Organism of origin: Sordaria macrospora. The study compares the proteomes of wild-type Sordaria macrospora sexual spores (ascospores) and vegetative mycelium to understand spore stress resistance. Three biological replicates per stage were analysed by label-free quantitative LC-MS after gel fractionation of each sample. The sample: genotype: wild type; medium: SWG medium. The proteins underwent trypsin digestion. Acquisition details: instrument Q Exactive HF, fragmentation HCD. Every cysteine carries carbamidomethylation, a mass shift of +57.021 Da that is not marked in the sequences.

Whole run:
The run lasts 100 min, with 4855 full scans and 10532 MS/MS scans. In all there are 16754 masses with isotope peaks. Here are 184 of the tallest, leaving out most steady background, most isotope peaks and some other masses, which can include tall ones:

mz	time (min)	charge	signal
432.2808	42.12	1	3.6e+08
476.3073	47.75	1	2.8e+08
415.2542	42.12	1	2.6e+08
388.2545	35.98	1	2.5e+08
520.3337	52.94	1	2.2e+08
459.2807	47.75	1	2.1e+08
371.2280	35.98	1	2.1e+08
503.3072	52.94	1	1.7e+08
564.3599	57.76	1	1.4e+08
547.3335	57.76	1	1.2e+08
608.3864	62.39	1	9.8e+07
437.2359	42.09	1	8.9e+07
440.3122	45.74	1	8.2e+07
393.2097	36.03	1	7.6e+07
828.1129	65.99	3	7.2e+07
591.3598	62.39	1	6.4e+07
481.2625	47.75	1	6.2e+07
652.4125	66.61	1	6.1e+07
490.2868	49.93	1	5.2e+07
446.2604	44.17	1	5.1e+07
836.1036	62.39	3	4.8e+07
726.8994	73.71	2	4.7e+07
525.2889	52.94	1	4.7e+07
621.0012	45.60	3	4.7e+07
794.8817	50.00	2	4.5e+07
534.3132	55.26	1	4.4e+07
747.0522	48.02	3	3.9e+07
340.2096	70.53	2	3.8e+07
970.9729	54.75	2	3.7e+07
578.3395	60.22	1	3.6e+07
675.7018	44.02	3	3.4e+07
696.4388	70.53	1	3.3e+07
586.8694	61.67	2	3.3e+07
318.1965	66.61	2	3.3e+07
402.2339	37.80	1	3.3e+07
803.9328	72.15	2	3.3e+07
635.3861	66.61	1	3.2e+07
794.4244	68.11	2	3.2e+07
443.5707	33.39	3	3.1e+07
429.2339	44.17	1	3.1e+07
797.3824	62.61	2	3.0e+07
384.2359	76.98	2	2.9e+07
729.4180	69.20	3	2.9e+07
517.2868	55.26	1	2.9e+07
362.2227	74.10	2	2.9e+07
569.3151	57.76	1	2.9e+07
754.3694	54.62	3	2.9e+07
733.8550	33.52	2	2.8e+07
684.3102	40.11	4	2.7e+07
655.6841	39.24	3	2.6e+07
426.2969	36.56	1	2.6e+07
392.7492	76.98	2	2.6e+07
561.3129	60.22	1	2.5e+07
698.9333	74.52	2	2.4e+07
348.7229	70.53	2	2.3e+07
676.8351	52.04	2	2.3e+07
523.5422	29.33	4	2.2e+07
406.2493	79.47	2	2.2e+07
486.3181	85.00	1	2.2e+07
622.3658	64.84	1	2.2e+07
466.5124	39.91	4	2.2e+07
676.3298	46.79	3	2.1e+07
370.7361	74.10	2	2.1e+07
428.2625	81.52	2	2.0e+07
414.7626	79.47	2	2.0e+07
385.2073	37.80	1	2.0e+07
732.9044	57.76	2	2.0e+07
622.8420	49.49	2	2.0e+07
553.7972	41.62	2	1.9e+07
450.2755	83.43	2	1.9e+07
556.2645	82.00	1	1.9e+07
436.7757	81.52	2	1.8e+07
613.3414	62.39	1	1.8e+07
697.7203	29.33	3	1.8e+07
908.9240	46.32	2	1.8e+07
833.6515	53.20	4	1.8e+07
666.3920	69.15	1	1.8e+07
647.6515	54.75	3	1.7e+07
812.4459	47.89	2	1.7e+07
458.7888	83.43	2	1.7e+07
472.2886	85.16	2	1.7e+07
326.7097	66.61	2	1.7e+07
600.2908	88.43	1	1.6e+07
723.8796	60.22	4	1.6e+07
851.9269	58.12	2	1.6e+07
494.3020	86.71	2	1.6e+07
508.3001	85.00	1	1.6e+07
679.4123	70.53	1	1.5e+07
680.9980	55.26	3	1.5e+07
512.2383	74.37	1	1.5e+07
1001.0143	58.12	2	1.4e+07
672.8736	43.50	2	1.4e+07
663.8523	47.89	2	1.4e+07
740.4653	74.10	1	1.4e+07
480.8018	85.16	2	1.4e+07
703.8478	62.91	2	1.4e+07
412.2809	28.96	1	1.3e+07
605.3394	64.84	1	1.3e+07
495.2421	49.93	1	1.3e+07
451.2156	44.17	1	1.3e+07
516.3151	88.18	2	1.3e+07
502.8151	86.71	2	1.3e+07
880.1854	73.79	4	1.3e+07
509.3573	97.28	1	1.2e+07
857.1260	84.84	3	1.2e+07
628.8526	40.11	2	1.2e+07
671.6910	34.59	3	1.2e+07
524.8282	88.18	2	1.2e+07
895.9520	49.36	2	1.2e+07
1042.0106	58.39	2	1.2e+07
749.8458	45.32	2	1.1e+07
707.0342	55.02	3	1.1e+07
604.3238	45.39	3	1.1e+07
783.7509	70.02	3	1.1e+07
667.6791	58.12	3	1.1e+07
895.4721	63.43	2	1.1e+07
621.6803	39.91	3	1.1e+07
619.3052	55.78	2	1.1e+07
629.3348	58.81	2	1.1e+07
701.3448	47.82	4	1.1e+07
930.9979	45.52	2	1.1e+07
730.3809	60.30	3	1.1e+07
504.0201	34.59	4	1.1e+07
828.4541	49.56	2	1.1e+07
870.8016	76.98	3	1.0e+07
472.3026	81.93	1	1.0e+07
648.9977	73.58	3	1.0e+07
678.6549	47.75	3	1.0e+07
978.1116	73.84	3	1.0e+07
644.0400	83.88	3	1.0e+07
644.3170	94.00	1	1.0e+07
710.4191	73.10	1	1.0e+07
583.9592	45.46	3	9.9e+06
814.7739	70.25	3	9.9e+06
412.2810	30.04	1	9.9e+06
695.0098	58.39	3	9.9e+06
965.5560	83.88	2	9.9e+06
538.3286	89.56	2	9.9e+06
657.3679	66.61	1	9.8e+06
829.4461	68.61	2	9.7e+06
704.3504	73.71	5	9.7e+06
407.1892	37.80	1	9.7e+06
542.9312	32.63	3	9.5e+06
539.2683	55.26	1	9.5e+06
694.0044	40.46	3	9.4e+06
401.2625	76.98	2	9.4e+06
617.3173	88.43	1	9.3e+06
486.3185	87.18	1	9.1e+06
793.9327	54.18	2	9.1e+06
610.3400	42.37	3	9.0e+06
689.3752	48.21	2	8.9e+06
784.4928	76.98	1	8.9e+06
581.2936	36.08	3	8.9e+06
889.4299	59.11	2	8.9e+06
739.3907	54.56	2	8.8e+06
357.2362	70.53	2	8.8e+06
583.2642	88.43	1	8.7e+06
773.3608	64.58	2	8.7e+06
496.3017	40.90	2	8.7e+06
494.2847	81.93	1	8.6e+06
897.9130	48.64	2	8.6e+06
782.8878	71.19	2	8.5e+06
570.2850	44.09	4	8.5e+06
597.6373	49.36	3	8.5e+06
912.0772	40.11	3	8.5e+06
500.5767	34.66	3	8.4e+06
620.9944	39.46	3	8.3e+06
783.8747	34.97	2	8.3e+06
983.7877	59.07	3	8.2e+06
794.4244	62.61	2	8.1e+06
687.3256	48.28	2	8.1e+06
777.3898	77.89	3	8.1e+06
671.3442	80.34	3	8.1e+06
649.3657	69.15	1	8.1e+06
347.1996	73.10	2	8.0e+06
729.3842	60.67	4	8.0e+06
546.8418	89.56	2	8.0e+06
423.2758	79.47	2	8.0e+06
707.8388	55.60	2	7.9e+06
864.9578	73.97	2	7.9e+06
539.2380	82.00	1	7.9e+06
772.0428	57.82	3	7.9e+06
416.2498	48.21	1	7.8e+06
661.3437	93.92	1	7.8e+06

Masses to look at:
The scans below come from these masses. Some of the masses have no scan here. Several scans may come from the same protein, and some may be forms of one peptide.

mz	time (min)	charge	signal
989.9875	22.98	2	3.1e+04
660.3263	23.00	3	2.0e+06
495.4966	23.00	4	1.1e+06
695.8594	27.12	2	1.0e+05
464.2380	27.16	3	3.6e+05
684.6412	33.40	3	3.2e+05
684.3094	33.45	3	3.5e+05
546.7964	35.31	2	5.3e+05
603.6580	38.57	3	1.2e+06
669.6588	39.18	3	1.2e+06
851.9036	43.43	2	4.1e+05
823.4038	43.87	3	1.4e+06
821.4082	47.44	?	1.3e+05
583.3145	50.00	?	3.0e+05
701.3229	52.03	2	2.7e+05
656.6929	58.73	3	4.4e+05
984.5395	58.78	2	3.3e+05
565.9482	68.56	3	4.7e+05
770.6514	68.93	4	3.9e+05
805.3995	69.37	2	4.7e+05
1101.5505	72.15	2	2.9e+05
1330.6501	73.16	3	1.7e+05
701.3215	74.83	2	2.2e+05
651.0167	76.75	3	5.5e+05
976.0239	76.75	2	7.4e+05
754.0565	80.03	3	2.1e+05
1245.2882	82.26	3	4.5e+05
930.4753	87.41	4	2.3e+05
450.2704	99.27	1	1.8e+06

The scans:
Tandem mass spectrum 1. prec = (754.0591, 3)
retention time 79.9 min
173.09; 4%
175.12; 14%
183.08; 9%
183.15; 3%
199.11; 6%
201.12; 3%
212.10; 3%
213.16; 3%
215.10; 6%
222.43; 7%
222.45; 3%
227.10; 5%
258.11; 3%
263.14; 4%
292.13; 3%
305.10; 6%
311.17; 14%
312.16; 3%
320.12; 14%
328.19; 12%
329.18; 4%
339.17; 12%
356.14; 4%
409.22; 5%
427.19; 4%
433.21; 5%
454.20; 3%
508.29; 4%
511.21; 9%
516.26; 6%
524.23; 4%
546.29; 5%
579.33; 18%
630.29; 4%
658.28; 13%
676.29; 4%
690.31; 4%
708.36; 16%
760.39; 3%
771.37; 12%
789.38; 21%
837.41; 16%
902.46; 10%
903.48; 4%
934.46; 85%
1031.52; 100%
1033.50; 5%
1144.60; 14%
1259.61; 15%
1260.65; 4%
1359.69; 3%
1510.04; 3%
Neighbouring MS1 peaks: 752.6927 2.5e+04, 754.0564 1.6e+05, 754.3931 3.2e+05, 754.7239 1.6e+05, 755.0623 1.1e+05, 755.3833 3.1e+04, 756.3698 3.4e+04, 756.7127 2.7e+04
Ions assigned: y1+ +R at 175.12 | y3+ +SF at 409.22 | y4+ +V at 508.29 | y5+ +A at 579.33 | y6+ +E at 708.36 | y7+ +E at 837.41 | y8+ +P at 934.46 | y9+ +P at 1031.52 | y9++ at 516.26 | y10+ +L at 1144.60 | y11+ +D at 1259.61 | b3+ +EAG at 258.11 | b7+ at 676.29 | b8+ +I at 789.38 | b9+ +I at 902.46 | b2-H2O+ at 183.08 | b4-H2O+ at 339.17 | b5-H2O+ at 454.20 | b6-H2O+ at 511.21 | b7-H2O+ at 658.28 | b8-H2O+ at 771.37 | a2+ at 173.09 | int(PE-CO) at 199.11 | int(IV) at 213.16 | int(VN(+0.98)) at 215.10 | int(PE) at 227.10 | int(N(+0.98)GF) at 320.12 | int(IVD) at 328.19 | int(PEE) at 356.14 | int(PEEA) at 427.19 | int(N(+0.98)GFI) at 433.21 | int(PPEEA) at 524.23
Possible sequences:
1) EAGVN(+0.98)GFIIVDLPPEEAVSFR (0.98)

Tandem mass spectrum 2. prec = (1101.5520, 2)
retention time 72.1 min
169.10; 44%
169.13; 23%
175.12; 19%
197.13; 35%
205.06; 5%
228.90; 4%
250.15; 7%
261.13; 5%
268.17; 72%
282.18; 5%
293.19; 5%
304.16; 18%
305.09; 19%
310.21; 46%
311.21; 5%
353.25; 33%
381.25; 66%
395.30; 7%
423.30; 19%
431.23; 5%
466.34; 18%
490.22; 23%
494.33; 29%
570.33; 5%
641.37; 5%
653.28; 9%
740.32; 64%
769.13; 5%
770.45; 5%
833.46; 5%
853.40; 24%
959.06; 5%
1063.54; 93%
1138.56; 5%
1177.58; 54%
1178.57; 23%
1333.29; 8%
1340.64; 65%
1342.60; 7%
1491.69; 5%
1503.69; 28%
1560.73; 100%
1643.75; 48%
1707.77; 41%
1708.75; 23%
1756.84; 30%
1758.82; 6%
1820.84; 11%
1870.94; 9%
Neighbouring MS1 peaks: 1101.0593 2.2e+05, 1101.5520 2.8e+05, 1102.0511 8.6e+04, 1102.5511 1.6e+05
Ions assigned: y1+ +R at 175.12 | y2+ +E at 304.16 | y4+ +GE at 490.22 | y5+ +Y at 653.28 | y6+ +S at 740.32 | y7+ +L at 853.40 | y9+ +PL at 1063.54 | y10+ +N at 1177.58 | y11+ +Y at 1340.64 | y12+ +Y at 1503.69 | y13+ +G at 1560.73 | y14+ +M(+15.99) at 1707.77 | y15+ +L at 1820.84 | b2+ +AP at 169.10 | b3+ +V at 268.17 | b4+ +L at 381.25 | b5+ +L at 494.33 | b6+ +M(+15.99) at 641.37 | b10+ at 1138.56 | b3-H2O+ at 250.15 | a4+ at 353.25 | a5+ at 466.34 | int(PV-CO) at 169.13 | int(PV) at 197.13 | int(M(+15.99)G) at 205.06 | int(LM(+15.99)) at 261.13 | int(PVL) at 310.21 | int(PVLL) at 423.30 | int(PVLLM(+15.99)) at 570.33
Possible sequences:
1) APVLLM(+15.99)GYYNPLLSYGEER via the M+1 peak (0.99)

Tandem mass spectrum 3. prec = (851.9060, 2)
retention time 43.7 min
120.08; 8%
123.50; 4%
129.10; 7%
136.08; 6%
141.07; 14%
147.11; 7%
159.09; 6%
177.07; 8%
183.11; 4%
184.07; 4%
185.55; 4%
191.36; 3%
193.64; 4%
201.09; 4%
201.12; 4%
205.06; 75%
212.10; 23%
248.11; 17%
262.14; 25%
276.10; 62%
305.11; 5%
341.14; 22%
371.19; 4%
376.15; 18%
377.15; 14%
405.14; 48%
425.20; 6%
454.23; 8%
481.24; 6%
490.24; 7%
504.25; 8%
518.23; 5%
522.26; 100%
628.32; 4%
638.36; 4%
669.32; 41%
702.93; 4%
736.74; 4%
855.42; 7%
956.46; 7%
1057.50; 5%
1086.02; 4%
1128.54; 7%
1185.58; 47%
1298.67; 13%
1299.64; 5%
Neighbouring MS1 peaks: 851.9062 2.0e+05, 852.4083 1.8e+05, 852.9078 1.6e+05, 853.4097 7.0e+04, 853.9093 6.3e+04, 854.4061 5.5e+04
Ions assigned: y1+ +K at 147.11 | y2+ +D at 262.14 | y3+ +Y at 425.20 | y4+ +P at 522.26 | y5+ +F at 669.32 | y7+ +SV at 855.42 | y8+ +T at 956.46 | y10+ +AT at 1128.54 | y11+ +G at 1185.58 | y12+ +I at 1298.67 | b2+ +M(+15.99)G at 205.06 | b3+ +A at 276.10 | b4+ +E at 405.14 | b5+ +I at 518.23 | y1-H2O+ at 129.10 | y4-H2O+ at 504.25 | b2-CH4SO+ at 141.07 | b3-CH4SO+ at 212.10 | b4-CH4SO+ at 341.14 | b5-CH4SO+ at 454.23 | a2+ at 177.07 | a3+ at 248.11 | a4+ at 377.15 | a5+ at 490.24 | int(AE) at 201.09 | int(GAEI) at 371.19 | int(PYD) at 376.15 | Imm-F at 120.08 | Imm-Y at 136.08
Possible sequences:
1) M(+15.99)GAEIGATTSVFPYDK (0.99)

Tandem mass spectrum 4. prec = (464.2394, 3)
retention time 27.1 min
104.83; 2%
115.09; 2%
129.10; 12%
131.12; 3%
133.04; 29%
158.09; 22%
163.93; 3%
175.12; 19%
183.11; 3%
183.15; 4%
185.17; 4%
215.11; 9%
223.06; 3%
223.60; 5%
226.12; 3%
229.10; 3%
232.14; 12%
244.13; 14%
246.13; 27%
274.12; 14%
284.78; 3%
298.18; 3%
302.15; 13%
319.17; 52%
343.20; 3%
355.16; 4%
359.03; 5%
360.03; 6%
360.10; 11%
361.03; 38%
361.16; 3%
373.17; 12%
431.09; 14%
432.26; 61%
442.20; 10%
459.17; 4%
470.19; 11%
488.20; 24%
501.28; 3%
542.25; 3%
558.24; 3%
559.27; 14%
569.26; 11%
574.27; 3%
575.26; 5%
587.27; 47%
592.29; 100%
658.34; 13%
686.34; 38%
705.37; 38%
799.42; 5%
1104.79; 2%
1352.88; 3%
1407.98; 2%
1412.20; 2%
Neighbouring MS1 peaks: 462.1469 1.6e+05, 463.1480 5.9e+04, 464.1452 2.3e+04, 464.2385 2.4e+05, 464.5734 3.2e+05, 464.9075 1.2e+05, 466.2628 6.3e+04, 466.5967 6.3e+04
Ions assigned: y1+ +R at 175.12 | y2+ +G at 232.14 | y3+ +S at 319.17 | y4+ +L at 432.26 | y5+ +C at 592.29 | y6+ +I at 705.37 | b2+ +KD at 244.13 | b3+ +E at 373.17 | b4+ +D at 488.20 | b5+ +V at 587.27 | b6+ +V at 686.34 | b7+ +I at 799.42 | y1-NH3+ at 158.09 | y2-NH3+ at 215.11 | y3-NH3+ at 302.15 | y5-H2O+ at 574.27 | y5-NH3+ at 575.26 | b2-H2O+ at 226.12 | b3-H2O+ at 355.16 | b4-H2O+ at 470.19 | b5-H2O+ at 569.26 | a6+ at 658.34 | int(IC-CO) at 246.13 | int(IC) at 274.12 | int(DED) at 360.10 | int(CLS) at 361.16 | int(DEDV) at 459.17 | Imm-C(cam) at 133.04
Possible sequences:
1) KDEDVVICLSGR (0.99)

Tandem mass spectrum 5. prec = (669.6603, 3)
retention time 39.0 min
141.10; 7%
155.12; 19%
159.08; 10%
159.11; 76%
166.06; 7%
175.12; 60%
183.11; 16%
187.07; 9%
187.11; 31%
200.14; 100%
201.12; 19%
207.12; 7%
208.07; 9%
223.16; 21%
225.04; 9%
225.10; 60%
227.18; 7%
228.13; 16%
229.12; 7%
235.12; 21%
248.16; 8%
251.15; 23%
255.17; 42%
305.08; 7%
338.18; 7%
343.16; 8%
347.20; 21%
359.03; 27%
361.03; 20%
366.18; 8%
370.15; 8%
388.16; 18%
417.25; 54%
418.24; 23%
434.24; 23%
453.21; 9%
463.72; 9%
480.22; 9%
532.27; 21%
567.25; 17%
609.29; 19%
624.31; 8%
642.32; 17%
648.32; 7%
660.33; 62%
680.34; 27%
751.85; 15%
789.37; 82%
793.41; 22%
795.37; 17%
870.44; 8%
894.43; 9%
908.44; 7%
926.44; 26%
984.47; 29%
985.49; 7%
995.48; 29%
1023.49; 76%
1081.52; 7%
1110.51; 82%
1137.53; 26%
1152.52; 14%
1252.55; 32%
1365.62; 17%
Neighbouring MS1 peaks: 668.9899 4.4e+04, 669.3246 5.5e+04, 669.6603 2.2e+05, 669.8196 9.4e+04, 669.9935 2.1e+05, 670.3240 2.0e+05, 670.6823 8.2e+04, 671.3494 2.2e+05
Ions assigned: y1+ +R at 175.12 | y3+ +IE at 417.25 | y4+ +D at 532.27 | y5+ +Q at 660.33 | y6+ +E at 789.37 | y7+ +H at 926.44 | y7++ at 463.72 | y8+ +P at 1023.49 | y9+ +N at 1137.53 | y10+ +D at 1252.55 | y11+ +L at 1365.62 | y12++ +H at 751.85 | y13++ +S at 795.37 | b2+ +(+27.99)-IL at 255.17 | b3+ +Y at 418.24 | b5+ +SH at 642.32 | b7+ +LD at 870.44 | b8+ +N at 984.47 | b9+ +P at 1081.52 | b5-H2O+ at 624.31 | a2+ at 227.18 | int(LD-CO) at 201.12 | int(PH-CO) at 207.12 | int(HL-CO) at 223.16 | int(SH) at 225.10 | int(LD) at 229.12 | int(PH) at 235.12 | int(HL) at 251.15 | int(SHL) at 338.18 | int(LDN) at 343.16 | int(HLD) at 366.18 | int(YSH-H2O) at 370.15 | int(YSH) at 388.16 | int(SHLD) at 453.21 | int(HLDN) at 480.22
Possible sequences:
1) (+27.99)-ILYSHLDNPHEQDIER (0.90)

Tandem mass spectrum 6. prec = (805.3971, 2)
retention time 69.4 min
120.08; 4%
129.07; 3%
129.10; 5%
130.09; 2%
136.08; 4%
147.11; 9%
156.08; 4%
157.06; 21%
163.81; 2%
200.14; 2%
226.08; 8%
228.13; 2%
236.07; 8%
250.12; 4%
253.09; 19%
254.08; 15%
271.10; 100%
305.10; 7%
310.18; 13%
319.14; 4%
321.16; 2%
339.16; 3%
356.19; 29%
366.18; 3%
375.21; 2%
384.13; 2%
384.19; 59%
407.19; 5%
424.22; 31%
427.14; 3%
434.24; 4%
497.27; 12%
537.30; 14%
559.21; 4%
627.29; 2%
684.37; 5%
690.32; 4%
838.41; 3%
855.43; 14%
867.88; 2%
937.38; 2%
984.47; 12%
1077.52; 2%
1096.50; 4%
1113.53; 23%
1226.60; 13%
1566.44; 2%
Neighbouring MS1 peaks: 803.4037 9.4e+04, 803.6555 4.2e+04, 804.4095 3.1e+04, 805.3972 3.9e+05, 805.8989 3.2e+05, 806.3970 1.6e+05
Ions assigned: y1+ +K at 147.11 | y2+ +Y at 310.18 | y3+ +N at 424.22 | y4+ +I at 537.30 | y5+ +F at 684.37 | y7+ +GN at 855.43 | y8+ +E at 984.47 | y9+ +E at 1113.53 | y10+ +L at 1226.60 | b1+ +(+27.99)-Q at 157.06 | b2+ +N at 271.10 | b3+ +L at 384.19 | b4+ +L at 497.27 | y1-H2O+ at 129.10 | y1-NH3+ at 130.09 | y3-NH3+ at 407.19 | y7-NH3+ at 838.41 | y9-NH3+ at 1096.50 | b2-H2O+ at 253.09 | b2-NH3+ at 254.08 | b3-H2O+ at 366.18 | a1+ at 129.07 | a3+ at 356.19 | int(NL-CO) at 200.14 | int(NL) at 228.13 | int(GNF) at 319.14 | Imm-F at 120.08 | Imm-Y at 136.08
Possible sequences:
1) (+27.99)-QNLLEEGNFINYK (0.90)

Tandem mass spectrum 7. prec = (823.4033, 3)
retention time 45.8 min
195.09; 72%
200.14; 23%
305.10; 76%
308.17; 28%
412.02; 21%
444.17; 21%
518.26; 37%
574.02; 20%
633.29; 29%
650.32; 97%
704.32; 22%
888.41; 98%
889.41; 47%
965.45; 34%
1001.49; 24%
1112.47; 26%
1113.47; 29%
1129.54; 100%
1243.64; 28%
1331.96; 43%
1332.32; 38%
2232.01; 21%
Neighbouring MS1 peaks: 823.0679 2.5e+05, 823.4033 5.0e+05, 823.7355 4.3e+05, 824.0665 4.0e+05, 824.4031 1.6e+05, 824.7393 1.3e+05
Ions assigned: y5+ at 518.26 | y6+ +N(+0.98) at 633.29 | y7+ +A at 704.32 | y9+ +NA at 889.41 | y13+ at 1243.64 | b2+ +GH at 195.09 | b3+ +L at 308.17 | b6+ +DNI at 650.32 | b9+ +SNN at 965.45 | b10+ +M(+15.99) at 1112.47 | b10+ isotope at 1113.47
Possible sequences:
1) GHLDNISNNM(+15.99)LIGAINAAN(+0.98)GEANK (0.80)

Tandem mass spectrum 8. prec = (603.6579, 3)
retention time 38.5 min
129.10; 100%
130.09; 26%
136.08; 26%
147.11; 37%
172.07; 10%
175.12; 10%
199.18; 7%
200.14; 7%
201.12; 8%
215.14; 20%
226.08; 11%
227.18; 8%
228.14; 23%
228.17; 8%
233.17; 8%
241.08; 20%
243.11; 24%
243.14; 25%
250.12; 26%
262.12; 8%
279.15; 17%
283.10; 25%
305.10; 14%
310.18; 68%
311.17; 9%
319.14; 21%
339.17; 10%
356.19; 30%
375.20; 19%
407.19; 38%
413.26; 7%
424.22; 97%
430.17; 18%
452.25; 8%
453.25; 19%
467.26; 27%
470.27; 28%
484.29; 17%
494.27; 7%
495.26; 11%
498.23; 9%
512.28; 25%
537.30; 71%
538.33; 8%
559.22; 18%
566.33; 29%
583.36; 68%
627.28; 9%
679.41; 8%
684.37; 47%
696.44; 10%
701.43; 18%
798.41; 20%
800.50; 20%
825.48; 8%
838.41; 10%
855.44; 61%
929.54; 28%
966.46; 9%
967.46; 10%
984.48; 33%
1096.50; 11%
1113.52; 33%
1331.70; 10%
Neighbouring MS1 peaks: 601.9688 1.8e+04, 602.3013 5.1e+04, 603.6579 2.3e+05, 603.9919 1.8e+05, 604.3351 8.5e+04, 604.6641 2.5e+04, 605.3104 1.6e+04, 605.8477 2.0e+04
Relative to scan 6, the neutral mass is about 199.17 Da heavier. Recurring here: scan 6's y1+, y2+, y3+, y4+, y5+, y7+, y8+ and y9+. Moved by the same mass: that scan's b2+ to 470.27 (b4+ here), b3+ to 583.36 (b5+ here), b4+ to 696.44 (b6+ here).
Ions assigned: y1+ +K at 147.11 | y2+ +Y at 310.18 | y3+ +N at 424.22 | y4+ +I at 537.30 | y5+ +F at 684.37 | y6+ +N at 798.41 | y7+ +G at 855.44 | y8+ +E at 984.48 | y9+ +E at 1113.52 | b2+ +VK at 228.17 | b4+ +QN at 470.27 | b5+ +L at 583.36 | b6+ +L at 696.44 | b7+ +E at 825.48 | y1-H2O+ at 129.10 | y1-NH3+ at 130.09 | y3-NH3+ at 407.19 | y7-NH3+ at 838.41 | y8-H2O+ at 966.46 | y8-NH3+ at 967.46 | y9-NH3+ at 1096.50 | b4-NH3+ at 453.25 | b5-NH3+ at 566.33 | b6-NH3+ at 679.41 | int(GN) at 172.07 | int(LL-CO) at 199.18 | int(NL-CO) at 200.14 | int(LE-CO) at 215.14 | int(LL) at 227.18 | int(NL) at 228.14 | int(QN) at 243.11 | int(LE) at 243.14 | int(NF) at 262.12 | int(GNF) at 319.14 | int(QNL) at 356.19 | int(NFI) at 375.20 | int(KQNL) at 484.29 | Imm-Y at 136.08
Possible sequences:
1) VKQNLLEEGNFINYK (0.99)

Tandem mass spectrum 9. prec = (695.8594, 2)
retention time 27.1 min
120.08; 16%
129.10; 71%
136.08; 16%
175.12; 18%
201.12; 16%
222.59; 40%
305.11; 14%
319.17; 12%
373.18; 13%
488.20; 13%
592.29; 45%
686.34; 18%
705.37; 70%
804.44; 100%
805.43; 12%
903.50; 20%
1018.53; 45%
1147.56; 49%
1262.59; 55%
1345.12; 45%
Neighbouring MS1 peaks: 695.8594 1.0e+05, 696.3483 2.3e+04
The same neutral mass as scan 4, in a different charge state and at about the same time. Shared peaks include scan 4's b3+, b4+, b6+, y1+, y3+, y5+ and y6+.
Ions assigned: y1+ +R at 175.12 | y3+ +SG at 319.17 | y5+ +CL at 592.29 | y6+ +I at 705.37 | y7+ +V at 804.44 | y8+ +V at 903.50 | y9+ +D at 1018.53 | y10+ +E at 1147.56 | y11+ +D at 1262.59 | b3+ +KDE at 373.18 | b4+ +D at 488.20 | b6+ +VV at 686.34 | int(LS) at 201.12
Possible sequences:
1) KDEDVVICLSGR (0.99)

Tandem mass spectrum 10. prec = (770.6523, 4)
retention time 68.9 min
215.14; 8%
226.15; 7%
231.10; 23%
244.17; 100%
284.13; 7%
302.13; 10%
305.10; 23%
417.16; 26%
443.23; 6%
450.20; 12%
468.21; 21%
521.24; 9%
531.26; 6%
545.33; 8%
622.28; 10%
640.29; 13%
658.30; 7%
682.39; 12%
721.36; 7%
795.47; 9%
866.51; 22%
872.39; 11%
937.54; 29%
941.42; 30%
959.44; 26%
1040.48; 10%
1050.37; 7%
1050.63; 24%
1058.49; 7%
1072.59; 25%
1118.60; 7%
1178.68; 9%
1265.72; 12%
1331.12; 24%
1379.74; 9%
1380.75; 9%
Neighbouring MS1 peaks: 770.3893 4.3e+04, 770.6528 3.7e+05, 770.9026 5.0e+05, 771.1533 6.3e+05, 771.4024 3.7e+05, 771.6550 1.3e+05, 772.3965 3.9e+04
Ions assigned: y2+ +PK at 244.17 | y5+ +STI at 545.33 | y6+ +H at 682.39 | y7+ +L at 795.47 | y8+ +A at 866.51 | y9+ +A at 937.54 | y10+ +L at 1050.63 | y11+ +Q at 1178.68 | y12+ +S at 1265.72 | y13+ +N at 1379.74 | b7+ at 658.30 | b9+ +VD at 872.39 | b10+ +S at 959.44 | b11+ +V at 1058.49 | y2-H2O+ at 226.15 | b5-H2O+ at 468.21 | b7-H2O+ at 640.29 | b10-H2O+ at 941.42 | b11-H2O+ at 1040.48 | int(IT) at 215.14 | int(TE) at 231.10 | int(VDS-H2O) at 284.13 | int(VDS) at 302.13 | int(TEAD) at 417.16 | y13+ isotope at 1380.75
Possible sequences:
1) EPTGTATVDSVITEADINSQLAALHSTIPK (0.90)

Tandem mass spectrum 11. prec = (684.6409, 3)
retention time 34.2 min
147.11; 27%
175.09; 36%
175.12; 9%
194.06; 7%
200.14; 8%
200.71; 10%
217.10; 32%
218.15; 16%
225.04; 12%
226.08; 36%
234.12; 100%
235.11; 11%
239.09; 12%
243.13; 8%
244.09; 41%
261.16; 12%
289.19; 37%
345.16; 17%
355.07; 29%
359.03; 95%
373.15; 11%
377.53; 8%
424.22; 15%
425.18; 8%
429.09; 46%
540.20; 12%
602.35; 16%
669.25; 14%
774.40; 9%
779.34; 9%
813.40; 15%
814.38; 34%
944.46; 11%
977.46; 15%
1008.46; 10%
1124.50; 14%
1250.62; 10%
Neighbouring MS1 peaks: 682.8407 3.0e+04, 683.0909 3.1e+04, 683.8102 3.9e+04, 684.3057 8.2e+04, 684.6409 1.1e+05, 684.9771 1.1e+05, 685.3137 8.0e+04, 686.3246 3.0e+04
Ions assigned: y1+ +K at 147.11 | y2+ +A at 218.15 | y3+ +A at 289.19 | y6+ +ALE at 602.35 | y8+ +GD at 774.40 | y2-H2O+ at 200.14 | a2+ at 234.12 | int(GDA) at 244.09 | int(ESAH) at 425.18
Possible sequences:
1) NFDESAHELSM(+15.99)GDALEAAK via the M+1 peak (0.85)

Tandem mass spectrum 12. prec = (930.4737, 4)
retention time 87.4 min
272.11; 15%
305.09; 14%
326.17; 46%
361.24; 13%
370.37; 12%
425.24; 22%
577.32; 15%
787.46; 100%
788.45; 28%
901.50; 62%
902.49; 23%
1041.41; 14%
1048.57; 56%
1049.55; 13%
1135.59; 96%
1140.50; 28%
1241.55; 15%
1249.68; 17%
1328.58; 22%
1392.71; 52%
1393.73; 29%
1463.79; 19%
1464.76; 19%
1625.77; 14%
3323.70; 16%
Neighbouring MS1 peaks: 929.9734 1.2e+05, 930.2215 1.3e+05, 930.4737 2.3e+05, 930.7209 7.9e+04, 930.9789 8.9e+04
Ions assigned: y3+ +TLK at 361.24 | y5+ +TD at 577.32 | y7+ +PL at 787.46 | y8+ +N at 901.50 | y9+ +F at 1048.57 | y10+ +S at 1135.59 | y13+ +GSL at 1392.71 | y14+ +A at 1463.79 | b11+ at 1140.50 | b12+ +T at 1241.55 | b13+ +S at 1328.58 | int(PDL) at 326.17 | int(PDLV) at 425.24
Possible sequences:
1) NDGNPATHSFVTSPDLVVAMSIAGSLSFNPLTDTLK via the M+2 peak (0.90)

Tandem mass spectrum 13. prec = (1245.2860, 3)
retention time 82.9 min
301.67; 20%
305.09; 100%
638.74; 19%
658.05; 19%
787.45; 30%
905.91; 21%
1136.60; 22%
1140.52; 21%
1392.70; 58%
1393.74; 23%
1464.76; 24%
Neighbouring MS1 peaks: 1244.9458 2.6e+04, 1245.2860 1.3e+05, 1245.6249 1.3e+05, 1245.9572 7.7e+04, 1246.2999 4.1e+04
Ions assigned: y10+ at 1136.60 | y13+ +GSL at 1393.74 | y14+ +A at 1464.76 | b11+ at 1140.52
Possible sequences:
1) NDGNPATHSFVTSPDLVVAM(+15.99)SIAGSLSFN(+0.98)PLTDTLK (0.45)

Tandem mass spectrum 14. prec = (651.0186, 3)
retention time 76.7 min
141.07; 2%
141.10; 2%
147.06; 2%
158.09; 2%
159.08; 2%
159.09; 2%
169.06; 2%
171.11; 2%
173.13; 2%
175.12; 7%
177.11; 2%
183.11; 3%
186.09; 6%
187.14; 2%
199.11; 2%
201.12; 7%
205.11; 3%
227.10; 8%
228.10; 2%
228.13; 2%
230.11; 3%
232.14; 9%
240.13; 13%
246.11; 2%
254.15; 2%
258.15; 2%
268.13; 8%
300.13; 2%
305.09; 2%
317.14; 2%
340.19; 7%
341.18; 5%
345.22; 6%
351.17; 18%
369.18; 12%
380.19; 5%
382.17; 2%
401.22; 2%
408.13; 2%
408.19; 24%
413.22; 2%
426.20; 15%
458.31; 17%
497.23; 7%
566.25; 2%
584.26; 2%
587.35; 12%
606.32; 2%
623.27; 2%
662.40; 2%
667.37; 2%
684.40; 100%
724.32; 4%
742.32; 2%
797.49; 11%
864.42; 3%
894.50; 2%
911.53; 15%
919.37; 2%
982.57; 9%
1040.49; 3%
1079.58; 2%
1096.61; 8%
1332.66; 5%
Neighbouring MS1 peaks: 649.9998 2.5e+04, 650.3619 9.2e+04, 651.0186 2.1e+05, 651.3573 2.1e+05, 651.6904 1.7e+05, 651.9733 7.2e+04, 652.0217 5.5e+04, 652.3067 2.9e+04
Ions assigned: y1+ +R at 175.12 | y2+ +G at 232.14 | y3+ +L at 345.22 | y4+ +L at 458.31 | y5+ +E at 587.35 | y6+ +P at 684.40 | y7+ +L at 797.49 | y8+ +N at 911.53 | y9+ +A at 982.57 | y10+ +N at 1096.61 | b2+ +(-17.03)-QG at 169.06 | b3+ +V at 268.13 | b4+ +T at 369.18 | b5+ +G at 426.20 | b6+ +A at 497.23 | b7+ +S at 584.26 | b12+ at 1040.49 | y1-NH3+ at 158.09 | y6-NH3+ at 667.37 | y8-NH3+ at 894.50 | y10-NH3+ at 1079.58 | b4-H2O+ at 351.17 | b5-H2O+ at 408.19 | b7-H2O+ at 566.25 | b8-H2O+ at 623.27 | b9-H2O+ at 724.32 | a2+ at 141.07 | a3+ at 240.13 | a4+ at 341.18 | int(TG) at 159.08 | int(LG) at 171.11 | int(VT-CO) at 173.13 | int(VT-H2O) at 183.11 | int(NA) at 186.09 | int(PE-CO) at 199.11 | int(VT) at 201.12 | int(PE) at 227.10 | int(SGT-H2O) at 228.10 | int(LN) at 228.13 | int(TGA) at 230.11 | int(SGT) at 246.11 | int(GVT) at 258.15 | int(NAN) at 300.13 | int(TGAS) at 317.14 | int(LPE) at 340.19
Possible sequences:
1) (-17.03)-QGVTGASGTLNANLPELLGR (0.99)

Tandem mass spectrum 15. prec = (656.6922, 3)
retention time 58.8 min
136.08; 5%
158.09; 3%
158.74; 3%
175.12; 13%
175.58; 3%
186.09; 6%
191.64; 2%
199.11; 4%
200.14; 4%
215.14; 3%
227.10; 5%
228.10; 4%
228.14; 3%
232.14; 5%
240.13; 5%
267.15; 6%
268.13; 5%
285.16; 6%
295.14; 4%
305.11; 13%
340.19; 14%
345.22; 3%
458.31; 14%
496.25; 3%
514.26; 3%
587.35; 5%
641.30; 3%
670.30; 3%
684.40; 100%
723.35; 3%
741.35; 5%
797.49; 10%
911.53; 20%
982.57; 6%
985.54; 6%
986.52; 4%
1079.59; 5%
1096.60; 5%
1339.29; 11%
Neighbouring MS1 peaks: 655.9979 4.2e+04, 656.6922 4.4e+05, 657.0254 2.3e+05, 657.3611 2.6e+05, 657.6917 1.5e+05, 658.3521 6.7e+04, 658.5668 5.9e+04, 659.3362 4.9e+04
Relative to scan 14, the neutral mass is about 17.02 Da heavier. Recurring here: that scan's y3+, y4+, y5+, y6+, y7+, y8+, y9+ and y10+. Moved by the same mass: that scan's b3+ to 285.16, b6+ to 514.26.
Ions assigned: y1+ +R at 175.12 | y2+ +G at 232.14 | y3+ +L at 345.22 | y4+ +L at 458.31 | y5+ +E at 587.35 | y6+ +P at 684.40 | y7+ +L at 797.49 | y8+ +N at 911.53 | y9+ +A at 982.57 | y10+ +N at 1096.60 | b2+ +QG at 186.09 | b3+ +V at 285.16 | b6+ +TGA at 514.26 | y10-NH3+ at 1079.59 | b3-NH3+ at 268.13 | b6-H2O+ at 496.25 | b9-H2O+ at 741.35 | a2+ at 158.09 | int(PE-CO) at 199.11 | int(LN-CO) at 200.14 | int(TL) at 215.14 | int(PE) at 227.10 | int(LN) at 228.14 | int(LPE) at 340.19
Possible sequences:
1) QGVTGASGTLNANLPELLGR (0.99)

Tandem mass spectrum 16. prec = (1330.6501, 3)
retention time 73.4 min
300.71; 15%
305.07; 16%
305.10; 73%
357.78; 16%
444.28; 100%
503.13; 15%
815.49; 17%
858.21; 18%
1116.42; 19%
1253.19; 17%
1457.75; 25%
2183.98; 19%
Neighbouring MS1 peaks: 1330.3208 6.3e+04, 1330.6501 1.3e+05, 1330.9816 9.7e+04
Ions assigned: y4+ at 444.28 | y14+ at 1457.75 | b10+ at 1116.42 | b19+ at 2183.98
Possible sequences:
1) ADEGAEYDQHIEINLNELEPHINGPFTPDLATPISK via the M+2 peak (0.40)
2) ADEGAEYDQHIEINLNELEPHIN(+0.98)GPFTPDLATPISK via the M+1 peak (0.10)
3) ADEGAEYDQHIEINLN(+0.98)ELEPHINGPFTPDLATPISK via the M+1 peak (0.05)
The extra dalton could be deamidation or an isotope peak.

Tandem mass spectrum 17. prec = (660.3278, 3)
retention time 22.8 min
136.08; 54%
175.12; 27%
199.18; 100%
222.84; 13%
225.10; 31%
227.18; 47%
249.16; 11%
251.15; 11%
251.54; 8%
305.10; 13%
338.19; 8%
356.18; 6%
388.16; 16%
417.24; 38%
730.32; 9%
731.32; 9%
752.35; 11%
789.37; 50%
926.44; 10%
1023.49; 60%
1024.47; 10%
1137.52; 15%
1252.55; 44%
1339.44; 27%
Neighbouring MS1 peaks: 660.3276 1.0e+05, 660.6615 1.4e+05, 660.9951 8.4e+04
Relative to scan 5, this peptide measures about 28.00 Da lighter. The peaks in common include that scan's y1+, y3+, y6+, y7+, y8+, y9+ and y10+. Moved by the same mass: that scan's b2+ to 227.18.
Ions assigned: y1+ +R at 175.12 | y3+ +IE at 417.24 | y6+ +EQD at 789.37 | y7+ +H at 926.44 | y8+ +P at 1023.49 | y9+ +N at 1137.52 | y10+ +D at 1252.55 | b2+ +IL at 227.18 | a2+ at 199.18 | int(SH) at 225.10 | int(HL) at 251.15 | int(YSH) at 388.16 | Imm-Y at 136.08
Possible sequences:
1) ILYSHLDNPHEQDIER (0.99)

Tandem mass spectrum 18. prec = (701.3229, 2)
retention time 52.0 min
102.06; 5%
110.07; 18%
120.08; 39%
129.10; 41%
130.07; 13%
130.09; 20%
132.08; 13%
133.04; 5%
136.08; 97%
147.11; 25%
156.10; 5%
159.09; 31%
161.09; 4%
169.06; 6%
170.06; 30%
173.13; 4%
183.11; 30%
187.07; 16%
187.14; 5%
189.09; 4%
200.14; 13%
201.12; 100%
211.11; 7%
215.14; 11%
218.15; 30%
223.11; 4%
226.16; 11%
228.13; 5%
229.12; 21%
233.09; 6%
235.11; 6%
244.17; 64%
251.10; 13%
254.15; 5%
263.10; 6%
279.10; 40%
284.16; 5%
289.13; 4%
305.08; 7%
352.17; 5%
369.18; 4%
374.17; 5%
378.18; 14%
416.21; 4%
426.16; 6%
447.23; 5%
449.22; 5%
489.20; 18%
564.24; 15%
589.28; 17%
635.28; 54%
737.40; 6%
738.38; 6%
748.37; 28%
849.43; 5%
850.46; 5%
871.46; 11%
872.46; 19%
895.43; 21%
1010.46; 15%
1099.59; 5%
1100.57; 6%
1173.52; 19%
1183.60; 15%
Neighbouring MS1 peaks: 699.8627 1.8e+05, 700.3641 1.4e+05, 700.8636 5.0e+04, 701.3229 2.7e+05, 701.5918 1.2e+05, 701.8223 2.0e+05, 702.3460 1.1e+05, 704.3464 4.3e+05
Ions assigned: y1+ +K at 147.11 | y2+ +A at 218.15 | y3+ +C at 378.18 | y4+ +A at 449.22 | y5+ +S(+27.99) at 564.24 | y6+ +A at 635.28 | y7+ +L at 748.37 | y8+ +F at 895.43 | y9+ +D at 1010.46 | y10+ +Y at 1173.52 | b2+ +EV at 229.12 | y1-H2O+ at 129.10 | y1-NH3+ at 130.09 | y2-H2O+ at 200.14 | b2-H2O+ at 211.11 | b3-H2O+ at 374.17 | b4-H2O+ at 489.20 | a1+ at 102.06 | a2+ at 201.12 | int(AS(+27.99)-H2O) at 169.06 | int(AS(+27.99)) at 187.07 | int(DF-CO) at 235.11 | int(YD-CO) at 251.10 | int(DF) at 263.10 | int(YD) at 279.10 | int(YDF) at 426.16 | int(DFLA) at 447.23 | Imm-F at 120.08 | Imm-C(cam) at 133.04 | Imm-Y at 136.08
Possible sequences:
1) EVYDFLAS(+27.99)ACAK (0.90)

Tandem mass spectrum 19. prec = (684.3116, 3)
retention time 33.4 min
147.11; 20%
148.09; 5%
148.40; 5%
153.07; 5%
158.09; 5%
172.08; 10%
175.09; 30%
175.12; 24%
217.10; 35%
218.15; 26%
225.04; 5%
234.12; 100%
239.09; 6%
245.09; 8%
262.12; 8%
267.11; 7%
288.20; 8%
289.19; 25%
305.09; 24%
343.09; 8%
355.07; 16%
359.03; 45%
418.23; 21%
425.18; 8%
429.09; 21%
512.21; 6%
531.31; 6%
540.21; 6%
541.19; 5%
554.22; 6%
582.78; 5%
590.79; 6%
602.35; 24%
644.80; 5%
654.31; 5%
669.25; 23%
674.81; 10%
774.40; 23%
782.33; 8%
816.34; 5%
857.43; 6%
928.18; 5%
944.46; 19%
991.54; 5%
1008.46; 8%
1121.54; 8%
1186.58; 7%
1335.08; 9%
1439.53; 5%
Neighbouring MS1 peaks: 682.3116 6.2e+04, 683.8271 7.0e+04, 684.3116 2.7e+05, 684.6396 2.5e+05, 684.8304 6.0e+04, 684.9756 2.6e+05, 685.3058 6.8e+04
Ions assigned: y1+ +K at 147.11 | y2+ +A at 218.15 | y3+ +A at 289.19 | y4+ +E at 418.23 | y5+ +L at 531.31 | y6+ +A at 602.35 | y8+ +GD at 774.40 | y10+ +SM(+15.99) at 1008.46 | y11+ +L at 1121.54 | b2+ +NF at 262.12 | y9-CH4SO+ at 857.43 | y10-CH4SO+ at 944.46 | b2-NH3+ at 245.09 | a2+ at 234.12 | int(ESAH) at 425.18
Possible sequences:
1) NFDESAHELSM(+15.99)GDALEAAK (0.90)

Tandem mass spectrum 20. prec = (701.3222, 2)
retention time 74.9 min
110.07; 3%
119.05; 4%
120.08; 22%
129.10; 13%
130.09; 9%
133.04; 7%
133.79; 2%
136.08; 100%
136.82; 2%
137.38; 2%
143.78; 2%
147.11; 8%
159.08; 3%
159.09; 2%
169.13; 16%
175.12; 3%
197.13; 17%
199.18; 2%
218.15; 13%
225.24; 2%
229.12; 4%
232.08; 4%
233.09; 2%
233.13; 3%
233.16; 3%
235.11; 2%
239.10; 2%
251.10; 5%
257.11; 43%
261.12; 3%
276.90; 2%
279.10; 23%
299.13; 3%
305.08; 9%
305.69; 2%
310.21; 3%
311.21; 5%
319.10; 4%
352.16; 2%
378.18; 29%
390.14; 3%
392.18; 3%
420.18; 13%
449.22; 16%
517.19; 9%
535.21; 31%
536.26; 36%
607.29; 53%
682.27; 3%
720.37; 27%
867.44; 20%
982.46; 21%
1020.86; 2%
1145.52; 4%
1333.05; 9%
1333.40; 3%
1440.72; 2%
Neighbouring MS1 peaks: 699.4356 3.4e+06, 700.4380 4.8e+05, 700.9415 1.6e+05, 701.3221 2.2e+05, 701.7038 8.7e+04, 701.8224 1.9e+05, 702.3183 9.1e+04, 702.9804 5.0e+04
Same precursor as scan 18, but 23 min later. A modification may sit on another residue here, which would move the fragments between the two sites. The peaks in common include that scan's y1+, y2+, y3+ and y4+.
Ions assigned: y1+ +K at 147.11 | y2+ +A at 218.15 | y3+ +C at 378.18 | y4+ +A at 449.22 | y5+ +S at 536.26 | y6+ +A at 607.29 | y7+ +L at 720.37 | y8+ +F at 867.44 | y9+ +D at 982.46 | y10+ +Y at 1145.52 | b2+ +(+27.99)-EV at 257.11 | b3+ +Y at 420.18 | b4+ +D at 535.21 | b5+ +F at 682.27 | y1-H2O+ at 129.10 | y1-NH3+ at 130.09 | b2-H2O+ at 239.10 | b4-H2O+ at 517.19 | a2+ at 229.12 | a3+ at 392.18 | int(AS) at 159.08 | int(AC) at 232.08 | int(YD-CO) at 251.10 | int(YD) at 279.10 | int(SAC) at 319.10 | int(ASAC) at 390.14 | Imm-F at 120.08 | Imm-C(cam) at 133.04 | Imm-Y at 136.08
Possible sequences:
1) (+27.99)-EVYDFLASACAK (0.90)

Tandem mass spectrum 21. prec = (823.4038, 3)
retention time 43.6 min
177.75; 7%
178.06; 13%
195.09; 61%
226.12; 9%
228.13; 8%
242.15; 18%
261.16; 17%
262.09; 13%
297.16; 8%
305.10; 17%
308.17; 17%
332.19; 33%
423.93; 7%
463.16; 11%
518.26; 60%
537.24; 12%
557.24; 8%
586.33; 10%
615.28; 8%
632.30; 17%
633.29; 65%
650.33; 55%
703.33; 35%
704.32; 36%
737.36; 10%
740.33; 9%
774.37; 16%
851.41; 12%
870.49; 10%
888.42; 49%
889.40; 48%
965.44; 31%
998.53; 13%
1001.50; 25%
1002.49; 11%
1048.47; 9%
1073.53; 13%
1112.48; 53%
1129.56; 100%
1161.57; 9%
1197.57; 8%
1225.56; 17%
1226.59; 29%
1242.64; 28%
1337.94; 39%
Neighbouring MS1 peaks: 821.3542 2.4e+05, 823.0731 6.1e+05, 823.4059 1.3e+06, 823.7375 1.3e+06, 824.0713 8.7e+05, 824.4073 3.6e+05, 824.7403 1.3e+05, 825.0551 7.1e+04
Ions assigned: y2+ +NK at 261.16 | y3+ +A at 332.19 | y5+ +GE at 518.26 | y6+ +N at 632.30 | y7+ +A at 703.33 | y8+ +A at 774.37 | y9+ +N at 888.42 | y10+ +I at 1001.50 | y12+ +GA at 1129.56 | y13+ +I at 1242.64 | b2+ +GH at 195.09 | b3+ +L at 308.17 | b5+ +DN at 537.24 | b6+ +I at 650.33 | b7+ +S at 737.36 | b8+ +N at 851.41 | b9+ +N at 965.44 | b10+ +M(+15.99) at 1112.48 | b11+ +L at 1225.56 | y6-NH3+ at 615.28 | b6-NH3+ at 633.29 | b10-CH4SO+ at 1048.47 | b11-CH4SO+ at 1161.57 | a11+ at 1197.57 | int(NI) at 228.13 | int(IGA) at 242.15 | int(NM(+15.99)) at 262.09 | int(SNNM(+15.99)) at 463.16
Possible sequences:
1) GHLDNISNNM(+15.99)LIGAINAANGEANK via the M+1 peak (0.90)

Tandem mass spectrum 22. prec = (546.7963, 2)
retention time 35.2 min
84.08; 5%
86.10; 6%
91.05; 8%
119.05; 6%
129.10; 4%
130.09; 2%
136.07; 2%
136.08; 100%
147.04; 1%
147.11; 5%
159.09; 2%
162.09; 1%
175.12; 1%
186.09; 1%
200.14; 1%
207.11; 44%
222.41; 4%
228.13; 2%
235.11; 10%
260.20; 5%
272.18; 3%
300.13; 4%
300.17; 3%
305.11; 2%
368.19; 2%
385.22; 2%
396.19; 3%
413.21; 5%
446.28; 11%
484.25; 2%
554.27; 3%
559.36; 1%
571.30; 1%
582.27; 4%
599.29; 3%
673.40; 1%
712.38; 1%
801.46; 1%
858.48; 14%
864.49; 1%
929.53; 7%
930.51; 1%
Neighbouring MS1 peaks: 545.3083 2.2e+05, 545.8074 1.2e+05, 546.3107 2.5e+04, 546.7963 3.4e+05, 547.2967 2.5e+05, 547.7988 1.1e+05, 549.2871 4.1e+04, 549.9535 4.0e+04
Ions assigned: y1+ +K at 147.11 | y2+ +L at 260.20 | y3+ +W at 446.28 | y4+ +I at 559.36 | y5+ +N at 673.40 | y7+ +GA at 801.46 | y8+ +G at 858.48 | y9+ +A at 929.53 | b2+ +YA at 235.11 | y1-H2O+ at 129.10 | y1-NH3+ at 130.09 | a2+ at 207.11 | int(AN) at 186.09 | int(NI-CO) at 200.14 | int(NI) at 228.13 | int(IW-CO) at 272.18 | int(GGAN) at 300.13 | int(IW) at 300.17 | Imm-K-NH3 at 84.08 | Imm-L/I at 86.10 | Imm-Y at 136.08 | Imm-W at 159.09
Possible sequences:
1) YAGGANIWLK (0.99)

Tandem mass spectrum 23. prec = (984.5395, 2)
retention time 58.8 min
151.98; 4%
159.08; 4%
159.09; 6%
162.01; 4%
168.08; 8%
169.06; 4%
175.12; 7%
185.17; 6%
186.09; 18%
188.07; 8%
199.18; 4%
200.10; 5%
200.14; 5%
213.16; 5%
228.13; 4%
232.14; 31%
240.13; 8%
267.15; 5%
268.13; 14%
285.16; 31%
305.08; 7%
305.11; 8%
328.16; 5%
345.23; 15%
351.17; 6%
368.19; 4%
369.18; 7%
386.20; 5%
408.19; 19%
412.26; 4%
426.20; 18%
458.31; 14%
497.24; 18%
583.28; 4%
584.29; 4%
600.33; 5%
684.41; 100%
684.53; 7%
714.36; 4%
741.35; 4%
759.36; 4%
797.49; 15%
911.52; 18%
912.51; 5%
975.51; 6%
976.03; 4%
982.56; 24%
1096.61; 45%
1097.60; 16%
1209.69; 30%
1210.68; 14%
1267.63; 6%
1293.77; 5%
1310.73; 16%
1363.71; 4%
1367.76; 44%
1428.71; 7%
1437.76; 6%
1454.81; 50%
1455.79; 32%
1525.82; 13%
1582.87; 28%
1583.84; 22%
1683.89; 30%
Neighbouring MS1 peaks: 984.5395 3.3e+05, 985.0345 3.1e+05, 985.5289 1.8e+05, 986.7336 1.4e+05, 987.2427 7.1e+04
Same neutral mass as scan 15, at another charge and at about the same time. Recurring here: scan 15's y2+, y3+, y4+, y6+, y7+, y8+, y9+ and y10+.
Ions assigned: y1+ +R at 175.12 | y2+ +G at 232.14 | y3+ +L at 345.23 | y4+ +L at 458.31 | y6+ +PE at 684.41 | y7+ +L at 797.49 | y8+ +N at 911.52 | y9+ +A at 982.56 | y10+ +N at 1096.61 | y11+ +L at 1209.69 | y12+ +T at 1310.73 | y13+ +G at 1367.76 | y14+ +S at 1454.81 | y15+ +A at 1525.82 | y16+ +G at 1582.87 | y17+ +T at 1683.89 | b2+ +QG at 186.09 | b3+ +V at 285.16 | b4+ +T at 386.20 | b9+ at 759.36 | y14-NH3+ at 1437.76 | b2-H2O+ at 168.08 | b2-NH3+ at 169.06 | b3-H2O+ at 267.15 | b3-NH3+ at 268.13 | b4-H2O+ at 368.19 | b4-NH3+ at 369.18 | b5-NH3+ at 426.20 | b6-NH3+ at 497.24 | b7-H2O+ at 583.28 | b9-H2O+ at 741.35 | b14-NH3+ at 1267.63 | b15-H2O+ at 1363.71 | prec-H2O++ at 975.51 | prec-NH3++ at 976.03 | int(TG) at 159.08 | int(LN-CO) at 200.14 | int(LN) at 228.13
Possible sequences:
1) QGVTGASGTLNANLPELLGR (0.90)

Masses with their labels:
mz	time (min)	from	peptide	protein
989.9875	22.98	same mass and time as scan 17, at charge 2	ILYSHLDNPHEQDIER	Aconitate hydratase, mitochondrial (A0A8S9A201)
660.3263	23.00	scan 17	ILYSHLDNPHEQDIER	Aconitate hydratase, mitochondrial (A0A8S9A201)
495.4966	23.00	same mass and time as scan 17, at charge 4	ILYSHLDNPHEQDIER	Aconitate hydratase, mitochondrial (A0A8S9A201)
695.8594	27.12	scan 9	KDEDVVICLSGR	Tryptophan synthase (A0A8S8ZDN7)
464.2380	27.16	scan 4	KDEDVVICLSGR	Tryptophan synthase (A0A8S8ZDN7)
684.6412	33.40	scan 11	NFDESAHELSM(+15.99)GDALEAAK via the M+1 peak	Tryptophan synthase (A0A8S8ZDN7)
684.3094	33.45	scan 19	NFDESAHELSM(+15.99)GDALEAAK	Tryptophan synthase (A0A8S8ZDN7)
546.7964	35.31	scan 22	YAGGANIWLK	Tryptophan synthase (A0A8S8ZDN7)
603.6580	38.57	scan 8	VKQNLLEEGNFINYK	Aconitate hydratase, mitochondrial (A0A8S9A201)
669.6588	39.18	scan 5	(+27.99)-ILYSHLDNPHEQDIER	Aconitate hydratase, mitochondrial (A0A8S9A201)
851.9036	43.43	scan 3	M(+15.99)GAEIGATTSVFPYDK	Aconitate hydratase, mitochondrial (A0A8S9A201)
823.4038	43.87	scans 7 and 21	GHLDNISNNM(+15.99)LIGAINAANGEANK via the M+1 peak	Aconitate hydratase, mitochondrial (A0A8S9A201)
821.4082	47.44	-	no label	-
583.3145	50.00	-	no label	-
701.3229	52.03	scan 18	EVYDFLAS(+27.99)ACAK	Aconitate hydratase, mitochondrial (A0A8S9A201)
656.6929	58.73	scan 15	QGVTGASGTLNANLPELLGR	Tryptophan synthase (A0A8S8ZDN7)
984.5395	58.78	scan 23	QGVTGASGTLNANLPELLGR	Tryptophan synthase (A0A8S8ZDN7)
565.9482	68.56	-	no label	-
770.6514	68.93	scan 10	EPTGTATVDSVITEADINSQLAALHSTIPK	Tryptophan synthase (A0A8S8ZDN7)
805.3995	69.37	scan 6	(+27.99)-QNLLEEGNFINYK	Aconitate hydratase, mitochondrial (A0A8S9A201)
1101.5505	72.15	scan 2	APVLLM(+15.99)GYYNPLLSYGEER via the M+1 peak	Tryptophan synthase (A0A8S8ZDN7)
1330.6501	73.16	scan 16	ADEGAEYDQHIEINLNELEPHINGPFTPDLATPISK via the M+2 peak (only a guess)	Aconitate hydratase, mitochondrial (A0A8S9A201), if the peptide is right
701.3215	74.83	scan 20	(+27.99)-EVYDFLASACAK	Aconitate hydratase, mitochondrial (A0A8S9A201)
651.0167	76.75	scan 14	(-17.03)-QGVTGASGTLNANLPELLGR	Tryptophan synthase (A0A8S8ZDN7)
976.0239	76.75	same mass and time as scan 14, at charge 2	(-17.03)-QGVTGASGTLNANLPELLGR	Tryptophan synthase (A0A8S8ZDN7)
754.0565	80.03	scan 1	EAGVN(+0.98)GFIIVDLPPEEAVSFR	Tryptophan synthase (A0A8S8ZDN7)
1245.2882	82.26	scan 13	NDGNPATHSFVTSPDLVVAM(+15.99)SIAGSLSFN(+0.98)PLTDTLK (only a guess)	Aconitate hydratase, mitochondrial (A0A8S9A201), if the peptide is right
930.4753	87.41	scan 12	NDGNPATHSFVTSPDLVVAMSIAGSLSFNPLTDTLK via the M+2 peak	Aconitate hydratase, mitochondrial (A0A8S9A201)
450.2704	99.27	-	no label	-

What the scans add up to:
- Scans 1, 2, 4, 9, 10, 11, 14, 15, 19, 22 and 23: 7 peptides of Tryptophan synthase (SMACR_08139, A0A8S8ZDN7). These scans cover residues 95-113, 120-140, 180-199, 264-312, 372-381 and 672-683 of its 708 residues.
- Scans 3, 5, 6, 8, 12, 17, 18, 20 and 21: 7 peptides of Aconitate hydratase, mitochondrial (SMACR_03518, A0A8S9A201). These scans cover residues 36-50, 73-88, 153-164, 290-305, 467-502 and 575-598 of its 747 residues. Scans 7, 13 and 16 may belong here too.